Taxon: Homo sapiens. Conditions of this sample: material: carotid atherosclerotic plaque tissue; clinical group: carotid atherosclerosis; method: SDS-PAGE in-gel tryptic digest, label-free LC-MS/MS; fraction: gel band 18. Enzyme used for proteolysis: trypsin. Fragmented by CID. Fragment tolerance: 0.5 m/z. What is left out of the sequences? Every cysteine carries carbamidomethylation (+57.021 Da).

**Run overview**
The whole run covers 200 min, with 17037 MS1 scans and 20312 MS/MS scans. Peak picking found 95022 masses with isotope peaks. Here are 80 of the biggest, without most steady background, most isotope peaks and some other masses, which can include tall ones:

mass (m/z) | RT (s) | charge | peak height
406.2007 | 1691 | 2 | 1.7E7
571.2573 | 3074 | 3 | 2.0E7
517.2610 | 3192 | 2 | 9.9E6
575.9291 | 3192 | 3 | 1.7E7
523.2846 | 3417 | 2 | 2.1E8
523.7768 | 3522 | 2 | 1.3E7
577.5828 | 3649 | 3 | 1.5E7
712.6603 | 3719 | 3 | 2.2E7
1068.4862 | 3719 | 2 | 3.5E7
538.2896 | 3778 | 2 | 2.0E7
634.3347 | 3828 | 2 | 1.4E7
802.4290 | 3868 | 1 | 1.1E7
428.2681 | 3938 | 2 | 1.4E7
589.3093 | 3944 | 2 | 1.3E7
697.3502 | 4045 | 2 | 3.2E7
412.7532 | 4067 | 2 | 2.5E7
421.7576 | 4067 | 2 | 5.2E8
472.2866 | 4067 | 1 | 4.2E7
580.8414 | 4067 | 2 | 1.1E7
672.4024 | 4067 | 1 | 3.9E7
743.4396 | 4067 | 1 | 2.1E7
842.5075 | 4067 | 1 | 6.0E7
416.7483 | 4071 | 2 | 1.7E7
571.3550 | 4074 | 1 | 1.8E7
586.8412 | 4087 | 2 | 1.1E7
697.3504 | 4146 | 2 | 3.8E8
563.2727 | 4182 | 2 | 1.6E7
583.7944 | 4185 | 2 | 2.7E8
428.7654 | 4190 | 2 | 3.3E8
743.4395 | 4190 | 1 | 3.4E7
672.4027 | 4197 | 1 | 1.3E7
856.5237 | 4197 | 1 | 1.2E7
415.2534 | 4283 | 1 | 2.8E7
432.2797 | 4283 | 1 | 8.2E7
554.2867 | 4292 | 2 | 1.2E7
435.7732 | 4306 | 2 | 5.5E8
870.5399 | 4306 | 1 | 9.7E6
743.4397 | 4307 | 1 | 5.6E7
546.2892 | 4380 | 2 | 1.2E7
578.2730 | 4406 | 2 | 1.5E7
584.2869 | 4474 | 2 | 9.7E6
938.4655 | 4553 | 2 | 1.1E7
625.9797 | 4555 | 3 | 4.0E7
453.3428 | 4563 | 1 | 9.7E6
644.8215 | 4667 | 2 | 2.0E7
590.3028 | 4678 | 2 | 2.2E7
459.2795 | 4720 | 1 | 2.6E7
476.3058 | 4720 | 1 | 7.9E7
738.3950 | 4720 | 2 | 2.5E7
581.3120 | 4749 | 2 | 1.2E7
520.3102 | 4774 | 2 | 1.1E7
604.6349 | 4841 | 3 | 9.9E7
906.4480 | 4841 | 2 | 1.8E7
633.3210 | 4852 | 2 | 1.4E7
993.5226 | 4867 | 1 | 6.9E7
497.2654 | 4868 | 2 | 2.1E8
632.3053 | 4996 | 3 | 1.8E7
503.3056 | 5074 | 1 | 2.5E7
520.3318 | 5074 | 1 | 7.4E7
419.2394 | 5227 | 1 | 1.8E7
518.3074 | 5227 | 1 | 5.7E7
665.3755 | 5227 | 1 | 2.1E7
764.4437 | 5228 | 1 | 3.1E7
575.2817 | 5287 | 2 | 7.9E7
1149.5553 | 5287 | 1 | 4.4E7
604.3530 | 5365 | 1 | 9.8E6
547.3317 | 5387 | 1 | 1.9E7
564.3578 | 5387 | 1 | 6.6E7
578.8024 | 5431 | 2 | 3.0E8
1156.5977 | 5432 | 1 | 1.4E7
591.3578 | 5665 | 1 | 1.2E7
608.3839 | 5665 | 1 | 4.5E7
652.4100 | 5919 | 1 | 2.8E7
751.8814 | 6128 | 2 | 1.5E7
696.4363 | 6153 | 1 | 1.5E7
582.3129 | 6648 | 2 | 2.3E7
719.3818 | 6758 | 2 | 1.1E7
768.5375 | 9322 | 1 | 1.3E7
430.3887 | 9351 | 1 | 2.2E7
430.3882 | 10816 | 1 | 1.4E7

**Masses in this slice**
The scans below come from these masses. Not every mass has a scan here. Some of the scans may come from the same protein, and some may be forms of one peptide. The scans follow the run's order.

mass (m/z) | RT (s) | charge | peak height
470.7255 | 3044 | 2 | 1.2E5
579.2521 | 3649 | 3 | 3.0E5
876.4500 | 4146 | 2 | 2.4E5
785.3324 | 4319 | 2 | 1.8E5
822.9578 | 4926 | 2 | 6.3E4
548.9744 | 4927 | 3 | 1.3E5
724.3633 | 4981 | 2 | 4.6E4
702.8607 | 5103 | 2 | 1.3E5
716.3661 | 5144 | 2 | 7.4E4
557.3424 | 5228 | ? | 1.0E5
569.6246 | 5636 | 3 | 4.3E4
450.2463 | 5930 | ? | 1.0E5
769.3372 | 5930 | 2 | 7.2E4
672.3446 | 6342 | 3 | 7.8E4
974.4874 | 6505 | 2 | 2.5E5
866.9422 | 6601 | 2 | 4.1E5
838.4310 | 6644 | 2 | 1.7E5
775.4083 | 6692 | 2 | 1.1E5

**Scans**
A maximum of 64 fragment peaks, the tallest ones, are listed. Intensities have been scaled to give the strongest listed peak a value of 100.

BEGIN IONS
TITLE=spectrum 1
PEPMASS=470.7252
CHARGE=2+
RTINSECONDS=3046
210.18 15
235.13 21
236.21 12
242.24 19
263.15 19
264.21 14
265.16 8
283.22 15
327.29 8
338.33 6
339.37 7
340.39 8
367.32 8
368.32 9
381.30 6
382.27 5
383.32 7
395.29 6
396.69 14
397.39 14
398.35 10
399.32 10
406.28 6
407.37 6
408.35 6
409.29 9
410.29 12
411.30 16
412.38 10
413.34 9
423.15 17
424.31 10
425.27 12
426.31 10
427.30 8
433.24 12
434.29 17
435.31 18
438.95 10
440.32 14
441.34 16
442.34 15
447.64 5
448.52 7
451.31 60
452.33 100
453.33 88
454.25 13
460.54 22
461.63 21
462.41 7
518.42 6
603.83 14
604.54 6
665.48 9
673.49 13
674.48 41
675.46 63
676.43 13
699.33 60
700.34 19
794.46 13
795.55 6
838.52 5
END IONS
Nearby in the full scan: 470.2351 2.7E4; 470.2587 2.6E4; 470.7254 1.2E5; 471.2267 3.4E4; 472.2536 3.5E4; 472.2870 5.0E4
Possible peptides: unassigned

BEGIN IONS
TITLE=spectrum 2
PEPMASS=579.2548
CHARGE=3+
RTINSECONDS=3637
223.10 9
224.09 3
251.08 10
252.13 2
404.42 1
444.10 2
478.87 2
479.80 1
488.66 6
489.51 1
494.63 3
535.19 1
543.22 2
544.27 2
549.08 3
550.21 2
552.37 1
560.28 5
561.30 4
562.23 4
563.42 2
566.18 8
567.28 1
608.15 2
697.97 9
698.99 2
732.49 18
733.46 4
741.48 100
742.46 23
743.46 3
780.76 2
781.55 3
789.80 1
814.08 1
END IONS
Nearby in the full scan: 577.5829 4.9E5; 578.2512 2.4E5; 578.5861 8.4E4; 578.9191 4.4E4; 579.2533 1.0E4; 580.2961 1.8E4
Possible peptides:
* AADISESSGADCKGDPR | 80%
Fragment matches: y6 = 732.49 | y4^2+ = 223.10 | y6 isotope = 733.46 | b16^2+ = 781.55 | y4 = 444.10

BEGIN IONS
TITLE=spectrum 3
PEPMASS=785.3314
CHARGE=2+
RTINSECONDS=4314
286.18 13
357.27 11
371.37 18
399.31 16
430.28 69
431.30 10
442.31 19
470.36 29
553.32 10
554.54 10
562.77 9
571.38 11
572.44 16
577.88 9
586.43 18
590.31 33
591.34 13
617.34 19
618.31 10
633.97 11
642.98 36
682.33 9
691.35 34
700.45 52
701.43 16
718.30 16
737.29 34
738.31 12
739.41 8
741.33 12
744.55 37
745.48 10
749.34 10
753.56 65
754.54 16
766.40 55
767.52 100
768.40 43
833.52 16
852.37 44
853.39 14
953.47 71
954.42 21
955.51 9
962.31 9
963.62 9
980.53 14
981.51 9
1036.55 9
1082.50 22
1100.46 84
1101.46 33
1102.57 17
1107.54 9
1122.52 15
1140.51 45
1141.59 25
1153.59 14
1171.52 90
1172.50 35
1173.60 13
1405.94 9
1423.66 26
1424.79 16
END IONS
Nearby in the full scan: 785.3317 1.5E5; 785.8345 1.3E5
Possible peptides:
* GLDIAM[+15.9949]TDM[+15.9949]CPGEK | 99%
Fragment matches: y10 = 1171.52 | y9 = 1100.46 | y8 = 953.47 | y4 = 430.28 | y12^2+ = 700.45 | b10 = 1140.51 | y7 = 852.37 | y11^2+ = 642.98 | y10 isotope = 1172.50 | y6 = 737.29 | y9 isotope = 1101.46 | y5 = 590.31 | b5 = 470.36 | b13 = 1423.66 | b10 isotope = 1141.59 | y9-18 = 1082.50 | y8 isotope = 954.42 | a5 = 442.31 | b6 = 617.34 | a4 = 371.37 | y10^2+ = 586.43 | b8 = 833.52 | b7 = 718.30 | b13 isotope = 1424.79 | b4 = 399.31 | b10-18 = 1122.52 | y7 isotope = 853.39 | b9 = 980.53 | y5 isotope = 591.34 | b3 = 286.18 | y6 isotope = 738.31 | y4 isotope = 431.30 | b6 isotope = 618.31 | b9 isotope = 981.51

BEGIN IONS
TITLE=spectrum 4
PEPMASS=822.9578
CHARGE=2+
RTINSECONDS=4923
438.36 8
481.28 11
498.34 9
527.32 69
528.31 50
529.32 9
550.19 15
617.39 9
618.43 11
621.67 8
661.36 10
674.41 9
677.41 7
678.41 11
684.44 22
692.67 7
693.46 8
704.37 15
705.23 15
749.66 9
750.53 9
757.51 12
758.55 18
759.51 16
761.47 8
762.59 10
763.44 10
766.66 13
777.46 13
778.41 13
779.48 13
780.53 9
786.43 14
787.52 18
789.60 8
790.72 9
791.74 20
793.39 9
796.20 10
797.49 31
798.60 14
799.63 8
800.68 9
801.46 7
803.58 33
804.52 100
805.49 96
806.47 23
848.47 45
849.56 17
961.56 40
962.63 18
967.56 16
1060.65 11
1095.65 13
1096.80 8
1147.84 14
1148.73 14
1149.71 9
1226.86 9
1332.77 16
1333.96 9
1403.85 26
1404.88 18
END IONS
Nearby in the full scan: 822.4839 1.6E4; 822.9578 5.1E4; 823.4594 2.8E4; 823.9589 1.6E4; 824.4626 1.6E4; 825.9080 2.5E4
Possible peptides:
* LKAGQSVIGLQMGTNK | 99%
Fragment matches: y8 = 848.47 | y9 = 961.56 | b8 = 797.49 | y14 = 1403.85 | b7 = 684.44 | y9 isotope = 962.63 | y14 isotope = 1404.88 | y8 isotope = 849.56 | b10 = 967.56 | y13 = 1332.77 | y5 = 550.19 | b8 isotope = 798.60 | y15^2+ = 766.66 | b11 = 1095.65 | b8-18 = 779.48 | y6 = 678.41 | y10 = 1060.65 | b5-17 = 481.28 | y6-17 = 661.36 | b12 = 1226.86 | b5 = 498.34 | y13 isotope = 1333.96 | b11 isotope = 1096.80

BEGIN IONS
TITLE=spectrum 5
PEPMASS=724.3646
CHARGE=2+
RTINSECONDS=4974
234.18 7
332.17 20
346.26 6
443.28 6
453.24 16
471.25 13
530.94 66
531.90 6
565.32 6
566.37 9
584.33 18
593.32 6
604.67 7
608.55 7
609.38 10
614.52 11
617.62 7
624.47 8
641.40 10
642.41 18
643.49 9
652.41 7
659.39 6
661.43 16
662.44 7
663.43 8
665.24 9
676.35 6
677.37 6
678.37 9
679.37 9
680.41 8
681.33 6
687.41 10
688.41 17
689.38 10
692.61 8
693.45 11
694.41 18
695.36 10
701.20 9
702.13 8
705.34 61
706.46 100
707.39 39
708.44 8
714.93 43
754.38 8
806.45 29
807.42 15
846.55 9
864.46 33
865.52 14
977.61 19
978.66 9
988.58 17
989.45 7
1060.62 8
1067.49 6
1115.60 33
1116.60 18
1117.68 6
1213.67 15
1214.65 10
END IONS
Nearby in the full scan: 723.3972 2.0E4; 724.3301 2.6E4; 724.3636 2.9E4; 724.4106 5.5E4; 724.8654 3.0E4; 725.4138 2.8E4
Possible peptides:
* [+27.9949]-AGQSVIGLQM[+15.9949]GTNK | 25%
* AGQS[+27.9949]VIGLQM[+15.9949]GTNK | 10%
These differ only in where the modification sits.
Fragment matches for the first candidate: p-18^2+ = 714.93 | y8 = 864.46 | y9 = 977.61 | y6 = 694.41 | b6 = 584.33 | b5-18 = 453.24 | y7 = 807.42 | b5 = 471.25 | b7 = 641.40 | y6 isotope = 695.36 | y5 or b6-18 = 566.37 | y9 isotope = 978.66 | b7-17 = 624.47 | b8 = 754.38 | y6-17 = 677.37 | a5 = 443.28 | y6-18 = 676.35

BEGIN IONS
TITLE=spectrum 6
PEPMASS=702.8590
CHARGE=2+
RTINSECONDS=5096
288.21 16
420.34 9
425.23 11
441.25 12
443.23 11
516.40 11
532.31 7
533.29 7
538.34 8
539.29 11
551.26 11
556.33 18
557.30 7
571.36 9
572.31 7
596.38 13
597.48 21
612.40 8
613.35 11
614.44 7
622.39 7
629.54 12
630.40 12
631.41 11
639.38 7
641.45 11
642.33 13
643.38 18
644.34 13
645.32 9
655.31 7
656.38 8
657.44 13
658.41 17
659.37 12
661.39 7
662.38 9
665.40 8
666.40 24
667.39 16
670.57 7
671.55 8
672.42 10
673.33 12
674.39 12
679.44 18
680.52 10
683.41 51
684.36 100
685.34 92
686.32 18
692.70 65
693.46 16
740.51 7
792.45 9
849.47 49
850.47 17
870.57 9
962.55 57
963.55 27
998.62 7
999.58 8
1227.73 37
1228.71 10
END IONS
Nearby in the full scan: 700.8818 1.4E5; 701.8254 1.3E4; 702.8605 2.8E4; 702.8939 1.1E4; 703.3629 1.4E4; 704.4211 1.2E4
Possible peptides:
* AGQSVIGLQMGTN[+0.9840]K | 95%
Fragment matches: y9 = 962.55 | y8 = 849.47 | y9 isotope = 963.55 | y6 = 679.44 | b6 = 556.33 | y8 isotope = 850.47 | b7-17 = 596.38 | b5-18 or y8^2+ = 425.23 | b6-17 = 539.29 | b7 = 613.35 | b5 = 443.23 | y5 = 551.26 | y6 isotope = 680.52 | y6-17 = 662.38 | y4 = 420.34 | y7 = 792.45 | b6-18 = 538.34 | b6 isotope = 557.30 | y5-18 = 533.29 | y6-18 = 661.39

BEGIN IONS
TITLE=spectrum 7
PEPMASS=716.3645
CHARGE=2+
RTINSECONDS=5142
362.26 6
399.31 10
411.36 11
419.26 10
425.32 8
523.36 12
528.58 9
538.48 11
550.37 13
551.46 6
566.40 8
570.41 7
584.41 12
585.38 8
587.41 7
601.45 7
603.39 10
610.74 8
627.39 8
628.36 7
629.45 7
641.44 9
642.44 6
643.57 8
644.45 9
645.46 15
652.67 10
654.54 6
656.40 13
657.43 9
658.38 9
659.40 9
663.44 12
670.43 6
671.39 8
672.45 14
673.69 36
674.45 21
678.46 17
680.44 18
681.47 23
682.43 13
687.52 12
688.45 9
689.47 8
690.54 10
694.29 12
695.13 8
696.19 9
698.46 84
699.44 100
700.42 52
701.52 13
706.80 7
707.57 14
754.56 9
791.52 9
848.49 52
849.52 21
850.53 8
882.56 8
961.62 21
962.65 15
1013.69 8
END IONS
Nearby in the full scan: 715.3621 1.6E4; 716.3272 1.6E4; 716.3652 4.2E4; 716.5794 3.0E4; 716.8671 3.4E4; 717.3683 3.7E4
Compared with scan 4, this peptide measures about 213.19 Da lighter. Recurring here: scan 4's y5, y6, y8 and y9. Shifted by that mass: that scan's b8 to 584.41 (b6 here), b10 to 754.56 (b8 here), b11 to 882.56 (b9 here), b12 to 1013.69 (b10 here).
Possible peptides:
* AGQS[+27.9949]VIGLQMGTNK | 50%
* [+27.9949]-AGQSVIGLQMGTNK | 35%
These differ only in where the modification sits.
Fragment matches for the first candidate: y8 = 848.49 | y8 isotope = 849.52 | y9 = 961.62 | y6 = 678.46 | y9 isotope = 962.65 | p-18^2+ = 707.57 | y5 = 550.37 | b6 = 584.41 | y12^2+ = 652.67 | y4 = 419.26 | y7 = 791.52 | b8 = 754.56 | b7 = 641.44 | b9 = 882.56 | b10 = 1013.69 | b6-18 = 566.40 | y3 = 362.26 | y5 isotope = 551.46

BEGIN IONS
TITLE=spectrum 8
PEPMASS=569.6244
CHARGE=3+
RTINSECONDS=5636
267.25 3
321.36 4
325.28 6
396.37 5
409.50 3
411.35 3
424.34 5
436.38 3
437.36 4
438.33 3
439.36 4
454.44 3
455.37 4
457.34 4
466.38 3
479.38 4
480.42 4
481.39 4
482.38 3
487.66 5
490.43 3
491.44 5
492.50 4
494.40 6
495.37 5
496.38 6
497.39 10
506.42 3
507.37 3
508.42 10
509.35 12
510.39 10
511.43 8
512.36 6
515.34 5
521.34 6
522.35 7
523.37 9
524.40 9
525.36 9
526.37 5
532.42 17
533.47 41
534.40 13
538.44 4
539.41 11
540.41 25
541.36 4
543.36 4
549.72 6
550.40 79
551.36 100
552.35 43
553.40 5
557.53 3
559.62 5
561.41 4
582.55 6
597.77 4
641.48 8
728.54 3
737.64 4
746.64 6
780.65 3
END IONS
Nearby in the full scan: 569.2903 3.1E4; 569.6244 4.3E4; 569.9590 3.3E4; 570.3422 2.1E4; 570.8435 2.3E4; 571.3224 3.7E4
Possible peptides:
* TIQAEFQCSPGQIVK picked at isotope +1 | 40%
Fragment matches: b9^2+ = 533.47 | b9-18^2+ = 524.40 | y6 = 641.48 | b5 = 543.36 | y7 = 728.54

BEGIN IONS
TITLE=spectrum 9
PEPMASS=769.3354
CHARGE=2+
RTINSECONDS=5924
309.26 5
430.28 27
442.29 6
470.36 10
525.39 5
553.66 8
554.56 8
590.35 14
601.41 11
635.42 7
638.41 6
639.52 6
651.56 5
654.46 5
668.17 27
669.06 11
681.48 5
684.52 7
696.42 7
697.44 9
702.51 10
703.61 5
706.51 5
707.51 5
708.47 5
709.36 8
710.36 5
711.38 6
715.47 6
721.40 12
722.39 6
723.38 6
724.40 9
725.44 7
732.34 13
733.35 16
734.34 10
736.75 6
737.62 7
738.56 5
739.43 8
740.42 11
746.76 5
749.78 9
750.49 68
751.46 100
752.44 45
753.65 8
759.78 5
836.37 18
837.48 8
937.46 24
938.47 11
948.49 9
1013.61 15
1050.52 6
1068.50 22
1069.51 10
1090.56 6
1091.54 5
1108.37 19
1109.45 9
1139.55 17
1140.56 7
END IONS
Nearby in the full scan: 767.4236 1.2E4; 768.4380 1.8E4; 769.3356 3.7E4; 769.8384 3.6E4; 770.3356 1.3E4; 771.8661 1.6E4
Against scan 3, this peptide measures about 31.99 Da lighter. The peaks in common include that scan's b5, y4 and y5. Shifted by that mass: that scan's b9 to 948.49, y9 to 1068.50, y10 to 1139.55.
Possible peptides:
* GLDIAMTDMCPGEK | 99%
Fragment matches: y4 = 430.28 | y8 = 937.46 | y9 = 1068.50 | y7 = 836.37 | y10 = 1139.55 | y5 = 590.35 | y6 = 721.40 | b6 = 601.41 | y8 isotope = 938.47 | y9 isotope = 1069.51 | b7 = 702.51 | b5 = 470.36 | b9 = 948.49 | y7 isotope = 837.48 | y10 isotope = 1140.56 | a5 = 442.29 | y6 isotope = 722.39 | y9-18 = 1050.52 | b10-18 = 1090.56 | b7 isotope = 703.61

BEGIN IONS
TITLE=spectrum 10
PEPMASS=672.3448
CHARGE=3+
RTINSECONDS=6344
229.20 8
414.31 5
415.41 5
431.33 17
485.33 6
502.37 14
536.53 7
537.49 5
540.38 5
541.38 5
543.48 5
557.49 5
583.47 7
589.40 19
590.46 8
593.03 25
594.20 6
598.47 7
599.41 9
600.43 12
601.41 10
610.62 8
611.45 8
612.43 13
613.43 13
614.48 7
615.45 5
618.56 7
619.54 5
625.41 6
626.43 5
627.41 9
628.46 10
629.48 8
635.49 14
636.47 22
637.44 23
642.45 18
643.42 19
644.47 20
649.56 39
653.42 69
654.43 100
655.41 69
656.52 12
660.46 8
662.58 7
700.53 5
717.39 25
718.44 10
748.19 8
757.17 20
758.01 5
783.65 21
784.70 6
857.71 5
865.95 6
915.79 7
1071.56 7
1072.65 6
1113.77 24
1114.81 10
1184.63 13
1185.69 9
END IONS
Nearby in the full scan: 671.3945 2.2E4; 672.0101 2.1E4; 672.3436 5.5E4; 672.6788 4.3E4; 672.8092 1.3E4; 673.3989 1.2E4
Possible peptides: unidentified

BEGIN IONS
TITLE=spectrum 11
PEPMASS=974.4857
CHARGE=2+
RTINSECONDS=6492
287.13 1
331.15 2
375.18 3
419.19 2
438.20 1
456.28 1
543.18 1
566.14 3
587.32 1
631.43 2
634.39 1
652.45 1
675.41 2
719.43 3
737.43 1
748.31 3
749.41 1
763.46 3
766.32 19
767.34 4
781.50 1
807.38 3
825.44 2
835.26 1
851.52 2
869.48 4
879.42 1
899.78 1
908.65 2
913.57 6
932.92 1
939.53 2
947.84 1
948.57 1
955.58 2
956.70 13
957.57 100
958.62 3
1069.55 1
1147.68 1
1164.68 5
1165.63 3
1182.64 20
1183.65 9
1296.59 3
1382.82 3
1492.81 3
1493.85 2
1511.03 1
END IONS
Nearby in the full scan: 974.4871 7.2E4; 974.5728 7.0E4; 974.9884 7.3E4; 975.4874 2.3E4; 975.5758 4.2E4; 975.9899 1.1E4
Possible peptides:
* LTLQPVDNSTISLQM[+15.9949]GTN | 90%
Fragment matches: b11 = 1182.64 | y7 = 766.32 | b11 isotope = 1183.65 | b11-18 = 1164.68 | y5 = 566.14 | b13 = 1382.82 | y12 = 1296.59 | y7-18 = 748.31 | y8 = 879.42 | b10 = 1069.55

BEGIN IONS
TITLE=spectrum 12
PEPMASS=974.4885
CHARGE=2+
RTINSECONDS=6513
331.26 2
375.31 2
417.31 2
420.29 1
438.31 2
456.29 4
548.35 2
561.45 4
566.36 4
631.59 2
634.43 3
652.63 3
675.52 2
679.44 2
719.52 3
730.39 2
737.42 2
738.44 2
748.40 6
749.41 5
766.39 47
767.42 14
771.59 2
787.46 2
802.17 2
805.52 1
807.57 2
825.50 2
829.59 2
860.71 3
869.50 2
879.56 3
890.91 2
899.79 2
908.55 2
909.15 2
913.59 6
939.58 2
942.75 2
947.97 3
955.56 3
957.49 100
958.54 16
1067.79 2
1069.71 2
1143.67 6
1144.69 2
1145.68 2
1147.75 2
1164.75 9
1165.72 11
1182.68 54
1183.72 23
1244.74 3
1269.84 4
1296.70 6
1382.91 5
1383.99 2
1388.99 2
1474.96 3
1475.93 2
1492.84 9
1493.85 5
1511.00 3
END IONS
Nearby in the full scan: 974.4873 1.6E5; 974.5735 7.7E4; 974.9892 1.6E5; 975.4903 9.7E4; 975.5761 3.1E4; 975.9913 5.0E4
The same precursor as scan 11 and at about the same time. Shared peaks include that scan's b10, b11, b13, y5, y7, y8 and y12.
Possible peptides:
* LTLQPVDNSTISLQM[+15.9949]GTN | 99%
Fragment matches: b11 = 1182.68 | y7 = 766.39 | b11 isotope = 1183.72 | y7 isotope = 767.42 | b11-17 = 1165.72 | b11-18 = 1164.75 | y14 = 1492.84 | y7-18 = 748.40 | y12 = 1296.70 | b13 = 1382.91 | y5 = 566.36 | b4 = 456.29 | b12 = 1269.84 | y14-18 = 1474.96 | b6-18 = 634.43 | b6 = 652.63 | y8 = 879.56 | b14 = 1511.00 | b10 = 1069.71 | y14-18 isotope = 1475.93 | b13 isotope = 1383.99 | y6 = 679.44

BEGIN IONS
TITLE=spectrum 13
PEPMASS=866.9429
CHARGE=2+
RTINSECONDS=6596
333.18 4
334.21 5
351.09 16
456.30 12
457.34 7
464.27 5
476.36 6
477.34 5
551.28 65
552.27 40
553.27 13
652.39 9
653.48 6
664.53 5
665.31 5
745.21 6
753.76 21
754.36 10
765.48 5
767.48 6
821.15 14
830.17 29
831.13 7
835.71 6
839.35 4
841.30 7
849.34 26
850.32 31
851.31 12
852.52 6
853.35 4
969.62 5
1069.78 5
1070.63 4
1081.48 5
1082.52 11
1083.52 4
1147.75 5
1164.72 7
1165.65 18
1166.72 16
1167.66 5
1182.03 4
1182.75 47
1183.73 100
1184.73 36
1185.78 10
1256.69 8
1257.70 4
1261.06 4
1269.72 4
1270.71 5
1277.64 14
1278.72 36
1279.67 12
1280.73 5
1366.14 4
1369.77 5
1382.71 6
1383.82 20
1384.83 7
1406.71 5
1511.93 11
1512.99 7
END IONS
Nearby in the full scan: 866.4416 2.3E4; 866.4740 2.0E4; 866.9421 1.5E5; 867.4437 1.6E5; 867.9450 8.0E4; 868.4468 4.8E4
Relative to scan 11, the neutral mass is about 215.09 Da lighter. Shared peaks include that scan's b11 and b13. Moved by the same mass: scan 11's y5 to 351.09 (y3 here), y7 to 551.28 (y5 here), y12 to 1081.48 (y10 here).
Possible peptides:
* LTLQPVDNSTISLQM[+15.9949]G | 99%
Fragment matches: y5 = 551.28 | b11 = 1182.75 | b11-17 = 1165.65 | y3 = 351.09 | b11-17 isotope = 1166.72 | y12 = 1277.64 | b4 = 456.30 | b6 = 652.39 | b11-18 = 1164.72 | b7 = 767.48 | b13 = 1382.71 | y4 = 464.27 | y3-17 = 334.21 | y7 = 765.48 | y10 = 1081.48 | y3-18 = 333.18 | b12 = 1269.72

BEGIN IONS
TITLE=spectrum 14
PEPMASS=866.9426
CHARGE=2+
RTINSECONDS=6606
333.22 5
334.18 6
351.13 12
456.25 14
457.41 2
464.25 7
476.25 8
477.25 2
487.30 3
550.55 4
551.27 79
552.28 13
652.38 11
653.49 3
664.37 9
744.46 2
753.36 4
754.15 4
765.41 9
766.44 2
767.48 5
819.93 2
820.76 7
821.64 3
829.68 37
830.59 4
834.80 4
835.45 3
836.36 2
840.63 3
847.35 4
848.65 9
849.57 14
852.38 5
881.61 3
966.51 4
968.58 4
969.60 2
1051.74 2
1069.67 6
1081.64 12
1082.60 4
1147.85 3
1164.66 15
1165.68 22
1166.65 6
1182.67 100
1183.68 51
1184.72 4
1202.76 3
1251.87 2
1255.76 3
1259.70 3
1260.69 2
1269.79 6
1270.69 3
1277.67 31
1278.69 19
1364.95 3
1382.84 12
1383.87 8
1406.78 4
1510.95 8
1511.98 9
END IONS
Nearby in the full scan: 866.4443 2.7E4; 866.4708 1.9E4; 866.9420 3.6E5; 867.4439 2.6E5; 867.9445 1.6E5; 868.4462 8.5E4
The same precursor as scan 13 and at about the same time. The peaks in common include that scan's b12, b13, y3, y4, y5, y7, y10 and y12.
Possible peptides:
* LTLQPVDNSTISLQM[+15.9949]G | 99%
Fragment matches: b11 = 1182.67 | y5 = 551.27 | b11 isotope = 1183.68 | y12 = 1277.67 | b11-17 = 1165.68 | y12 isotope = 1278.69 | b11-18 = 1164.66 | b4 = 456.25 | y5 isotope = 552.28 | y3 = 351.13 | b13 = 1382.84 | y10 = 1081.64 | b6 = 652.38 | y7 = 765.41 | y6 = 664.37 | b14 isotope = 1511.98 | b14 = 1510.95 | b13 isotope = 1383.87 | y4 = 464.25 | b12 = 1269.79 | b10 = 1069.67 | y3-17 = 334.18 | b11-17 isotope = 1166.65 | y8 = 852.38 | b7 = 767.48 | y3-18 = 333.22 | b9 = 968.58 | y10 isotope = 1082.60 | y9 = 966.51 | b12 isotope = 1270.69 | y8-17 = 835.45 | b6 isotope = 653.49 | b8 = 881.61 | y12-18 = 1259.70 | b4 isotope = 457.41 | b9 isotope = 969.60 | y7 isotope = 766.44

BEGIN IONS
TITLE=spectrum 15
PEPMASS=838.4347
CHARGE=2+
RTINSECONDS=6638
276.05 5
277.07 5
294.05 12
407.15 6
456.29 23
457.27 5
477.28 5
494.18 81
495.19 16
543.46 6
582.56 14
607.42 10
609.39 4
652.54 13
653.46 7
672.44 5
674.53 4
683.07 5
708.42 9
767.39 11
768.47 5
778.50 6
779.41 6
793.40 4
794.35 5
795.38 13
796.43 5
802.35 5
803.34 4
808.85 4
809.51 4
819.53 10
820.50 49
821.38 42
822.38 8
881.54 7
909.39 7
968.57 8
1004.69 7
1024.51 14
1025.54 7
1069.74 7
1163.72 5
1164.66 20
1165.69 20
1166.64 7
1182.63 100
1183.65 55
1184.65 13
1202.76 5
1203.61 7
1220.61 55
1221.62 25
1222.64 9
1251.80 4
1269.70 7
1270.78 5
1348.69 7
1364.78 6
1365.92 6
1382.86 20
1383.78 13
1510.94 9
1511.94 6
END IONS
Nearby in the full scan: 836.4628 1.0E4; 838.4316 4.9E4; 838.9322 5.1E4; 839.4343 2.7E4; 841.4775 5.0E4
Against scan 14, this peptide measures about 57.02 Da lighter. The peaks in common include scan 14's b7, b8, b9, b10, b11, b12, b13 and b14. Moved by the same mass: scan 14's y3 to 294.05 (y2 here), y4 to 407.15 (y3 here), y5 to 494.18 (y4 here), y6 to 607.42 (y5 here), y7 to 708.42 (y6 here).
Possible peptides:
* LTLQPVDNSTISLQM[+15.9949] | 99%
Fragment matches: b11 = 1182.63 | y4 = 494.18 | b11 isotope = 1183.65 | y11 = 1220.61 | y11 isotope = 1221.62 | b4 = 456.29 | b11-18 = 1164.66 | b13 = 1382.86 | y4 isotope = 495.19 | y9 = 1024.51 | b6 = 652.54 | b13 isotope = 1383.78 | y7 = 795.38 | y2 = 294.05 | b7 = 767.39 | y5 = 607.42 | y6 = 708.42 | b14 = 1510.94 | b9 = 968.57 | b12 = 1269.70 | y9 isotope = 1025.54 | y8 = 909.39 | b6 isotope = 653.46 | y12 = 1348.69 | b10 = 1069.74 | b8 = 881.54 | y11-17 = 1203.61 | b13-18 = 1364.78 | b14 isotope = 1511.94 | y3 = 407.15 | b13-18 isotope = 1365.92 | y7-17 = 778.50 | y2-17 = 277.07 | b4 isotope = 457.27 | b7 isotope = 768.47 | b12 isotope = 1270.78 | y4-17 = 477.28 | y2-18 = 276.05 | y7 isotope = 796.43 | b12-18 = 1251.80

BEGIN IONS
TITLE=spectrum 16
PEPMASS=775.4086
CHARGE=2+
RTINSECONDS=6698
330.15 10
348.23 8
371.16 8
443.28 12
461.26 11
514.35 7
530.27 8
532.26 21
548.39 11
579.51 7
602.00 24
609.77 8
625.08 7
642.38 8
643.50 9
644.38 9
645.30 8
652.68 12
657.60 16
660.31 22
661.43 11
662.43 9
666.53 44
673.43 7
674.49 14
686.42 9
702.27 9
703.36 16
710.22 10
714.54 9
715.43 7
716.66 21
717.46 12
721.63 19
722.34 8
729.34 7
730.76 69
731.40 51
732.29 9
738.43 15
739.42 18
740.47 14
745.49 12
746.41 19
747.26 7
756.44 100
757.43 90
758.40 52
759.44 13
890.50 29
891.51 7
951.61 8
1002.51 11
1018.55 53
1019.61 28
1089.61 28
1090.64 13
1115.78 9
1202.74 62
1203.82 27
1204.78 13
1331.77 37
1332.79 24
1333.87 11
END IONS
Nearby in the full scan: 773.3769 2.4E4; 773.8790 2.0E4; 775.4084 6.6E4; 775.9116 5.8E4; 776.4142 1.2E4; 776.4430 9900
Possible peptides:
* LASYLDKVQALEEA | 99%
Fragment matches: b13^2+ = 730.76 | b11 = 1202.74 | b9 = 1018.55 | b12^2+ = 666.53 | b12 = 1331.77 | b8 = 890.50 | b10 = 1089.61 | b9 isotope = 1019.61 | b11 isotope = 1203.82 | b11^2+ = 602.00 | b12 isotope = 1332.79 | y6 = 660.31 | y5 = 532.26 | b10 isotope = 1090.64 | y7 = 759.44 | y6 isotope = 661.43 | b5 = 548.39 | y9 = 1002.51 | y4 = 461.26 | y3-18 = 330.15 | b5-18 = 530.27 | y3 = 348.23 | y6-18 = 642.38 | b8 isotope = 891.51 | y5-18 = 514.35

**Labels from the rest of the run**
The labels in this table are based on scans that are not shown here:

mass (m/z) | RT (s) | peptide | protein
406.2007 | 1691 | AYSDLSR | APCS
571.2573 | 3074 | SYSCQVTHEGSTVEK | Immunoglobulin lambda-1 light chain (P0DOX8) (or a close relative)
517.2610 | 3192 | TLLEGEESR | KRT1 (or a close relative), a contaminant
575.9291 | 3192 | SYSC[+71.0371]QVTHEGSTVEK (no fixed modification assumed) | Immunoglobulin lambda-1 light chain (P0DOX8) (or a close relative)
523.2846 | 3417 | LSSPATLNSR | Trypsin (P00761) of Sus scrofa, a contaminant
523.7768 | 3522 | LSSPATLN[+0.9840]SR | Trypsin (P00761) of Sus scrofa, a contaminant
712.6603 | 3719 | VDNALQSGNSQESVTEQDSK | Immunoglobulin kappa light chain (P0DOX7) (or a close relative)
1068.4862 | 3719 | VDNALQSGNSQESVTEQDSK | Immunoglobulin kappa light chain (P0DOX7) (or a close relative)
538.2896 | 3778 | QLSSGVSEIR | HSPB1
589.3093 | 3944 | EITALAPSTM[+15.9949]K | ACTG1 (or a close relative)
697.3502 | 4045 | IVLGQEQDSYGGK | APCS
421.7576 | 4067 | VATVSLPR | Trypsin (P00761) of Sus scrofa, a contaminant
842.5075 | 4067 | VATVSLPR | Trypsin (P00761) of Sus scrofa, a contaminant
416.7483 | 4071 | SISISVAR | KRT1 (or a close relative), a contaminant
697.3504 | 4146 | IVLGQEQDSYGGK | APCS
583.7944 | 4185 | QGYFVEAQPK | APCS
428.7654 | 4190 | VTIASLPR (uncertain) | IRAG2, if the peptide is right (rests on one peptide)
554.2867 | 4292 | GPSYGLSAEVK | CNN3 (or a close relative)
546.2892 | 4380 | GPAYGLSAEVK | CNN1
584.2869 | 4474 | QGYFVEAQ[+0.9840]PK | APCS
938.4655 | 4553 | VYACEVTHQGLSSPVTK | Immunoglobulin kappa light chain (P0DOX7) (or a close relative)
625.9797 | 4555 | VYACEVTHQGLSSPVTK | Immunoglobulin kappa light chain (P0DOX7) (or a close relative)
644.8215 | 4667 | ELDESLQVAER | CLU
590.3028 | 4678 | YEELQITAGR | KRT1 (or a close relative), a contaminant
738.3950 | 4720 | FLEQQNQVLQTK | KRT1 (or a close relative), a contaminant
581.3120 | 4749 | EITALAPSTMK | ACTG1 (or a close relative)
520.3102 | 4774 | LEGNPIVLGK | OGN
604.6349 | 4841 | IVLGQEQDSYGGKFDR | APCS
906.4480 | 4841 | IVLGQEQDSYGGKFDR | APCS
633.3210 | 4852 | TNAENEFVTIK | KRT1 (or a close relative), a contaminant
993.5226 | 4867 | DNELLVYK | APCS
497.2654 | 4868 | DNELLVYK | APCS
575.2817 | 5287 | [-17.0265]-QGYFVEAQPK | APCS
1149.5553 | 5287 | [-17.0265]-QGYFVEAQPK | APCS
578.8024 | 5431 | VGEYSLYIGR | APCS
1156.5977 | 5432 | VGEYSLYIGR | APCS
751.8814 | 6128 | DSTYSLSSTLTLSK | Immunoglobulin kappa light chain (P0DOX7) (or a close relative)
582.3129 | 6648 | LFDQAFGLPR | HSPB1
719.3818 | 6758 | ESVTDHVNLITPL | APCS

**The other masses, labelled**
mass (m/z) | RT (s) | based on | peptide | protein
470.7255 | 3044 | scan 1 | unassigned | -
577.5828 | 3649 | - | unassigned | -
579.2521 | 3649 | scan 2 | AADISESSGADCKGDPR (uncertain) | DENR, if the peptide is right
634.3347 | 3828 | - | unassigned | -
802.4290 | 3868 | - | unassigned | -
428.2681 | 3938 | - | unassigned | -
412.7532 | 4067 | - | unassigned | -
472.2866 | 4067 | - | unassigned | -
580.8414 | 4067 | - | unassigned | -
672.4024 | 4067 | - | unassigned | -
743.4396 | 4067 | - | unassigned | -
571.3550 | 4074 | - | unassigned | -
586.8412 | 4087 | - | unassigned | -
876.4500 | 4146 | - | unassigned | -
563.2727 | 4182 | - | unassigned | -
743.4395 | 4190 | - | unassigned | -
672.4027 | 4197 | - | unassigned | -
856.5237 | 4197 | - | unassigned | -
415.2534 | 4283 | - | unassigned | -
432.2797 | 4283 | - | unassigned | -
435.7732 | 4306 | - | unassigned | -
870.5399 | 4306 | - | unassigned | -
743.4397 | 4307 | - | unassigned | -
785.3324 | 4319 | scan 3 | GLDIAM[+15.9949]TDM[+15.9949]CPGEK | FKBP7
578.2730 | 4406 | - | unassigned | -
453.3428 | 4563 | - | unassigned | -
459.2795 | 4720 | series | likely an ethoxylated polymer, one of a series 44.026 Da apart in neutral mass | -
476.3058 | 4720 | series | likely an ethoxylated polymer, one of a series 44.026 Da apart in neutral mass | -
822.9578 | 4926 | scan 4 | LKAGQSVIGLQMGTNK | CNN3
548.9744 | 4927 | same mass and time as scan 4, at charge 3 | LKAGQSVIGLQMGTNK | CNN3
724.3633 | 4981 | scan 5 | [+27.9949]-AGQSVIGLQM[+15.9949]GTNK (only a guess) | CNN3, if the peptide is right
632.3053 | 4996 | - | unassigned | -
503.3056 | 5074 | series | likely an ethoxylated polymer, one of a series 44.026 Da apart in neutral mass | -
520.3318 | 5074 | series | likely an ethoxylated polymer, one of a series 44.026 Da apart in neutral mass | -
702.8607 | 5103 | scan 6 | AGQSVIGLQMGTN[+0.9840]K | CNN3
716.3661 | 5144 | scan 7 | AGQS[+27.9949]VIGLQMGTNK (site uncertain) | CNN3
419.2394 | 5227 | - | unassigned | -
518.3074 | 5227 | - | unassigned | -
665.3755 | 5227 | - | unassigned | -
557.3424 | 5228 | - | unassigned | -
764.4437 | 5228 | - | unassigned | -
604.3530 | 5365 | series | likely an ethoxylated polymer, one of a series 44.026 Da apart in neutral mass | -
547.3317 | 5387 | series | likely an ethoxylated polymer, one of a series 44.026 Da apart in neutral mass | -
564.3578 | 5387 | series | likely an ethoxylated polymer, one of a series 44.026 Da apart in neutral mass | -
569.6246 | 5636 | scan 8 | TIQAEFQCSPGQIVK picked at isotope +1 (only a guess) | CCN3, if the peptide is right
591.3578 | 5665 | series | likely an ethoxylated polymer, one of a series 44.026 Da apart in neutral mass | -
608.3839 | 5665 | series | likely an ethoxylated polymer, one of a series 44.026 Da apart in neutral mass | -
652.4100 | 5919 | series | likely an ethoxylated polymer, one of a series 44.026 Da apart in neutral mass | -
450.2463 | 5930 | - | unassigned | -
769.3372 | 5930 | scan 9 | GLDIAMTDMCPGEK | FKBP7
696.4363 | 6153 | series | likely an ethoxylated polymer, one of a series 44.026 Da apart in neutral mass | -
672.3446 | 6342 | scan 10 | unassigned | -
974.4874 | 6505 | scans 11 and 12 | LTLQPVDNSTISLQM[+15.9949]GTN | CNN3
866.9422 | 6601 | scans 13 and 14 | LTLQPVDNSTISLQM[+15.9949]G | CNN3
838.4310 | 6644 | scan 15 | LTLQPVDNSTISLQM[+15.9949] | CNN3
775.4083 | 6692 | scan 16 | LASYLDKVQALEEA | KRT9 (or a close relative), a contaminant
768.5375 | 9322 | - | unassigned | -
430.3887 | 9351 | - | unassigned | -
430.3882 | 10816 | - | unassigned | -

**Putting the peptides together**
- Scans 4, 6, 7, 11, 12, 13, 14 and 15: 5 peptides of Calponin-3 (CNN3, Q15417). These scans cover residues 157-172 and 233-250 of its 329 residues. Scan 5 may belong here too.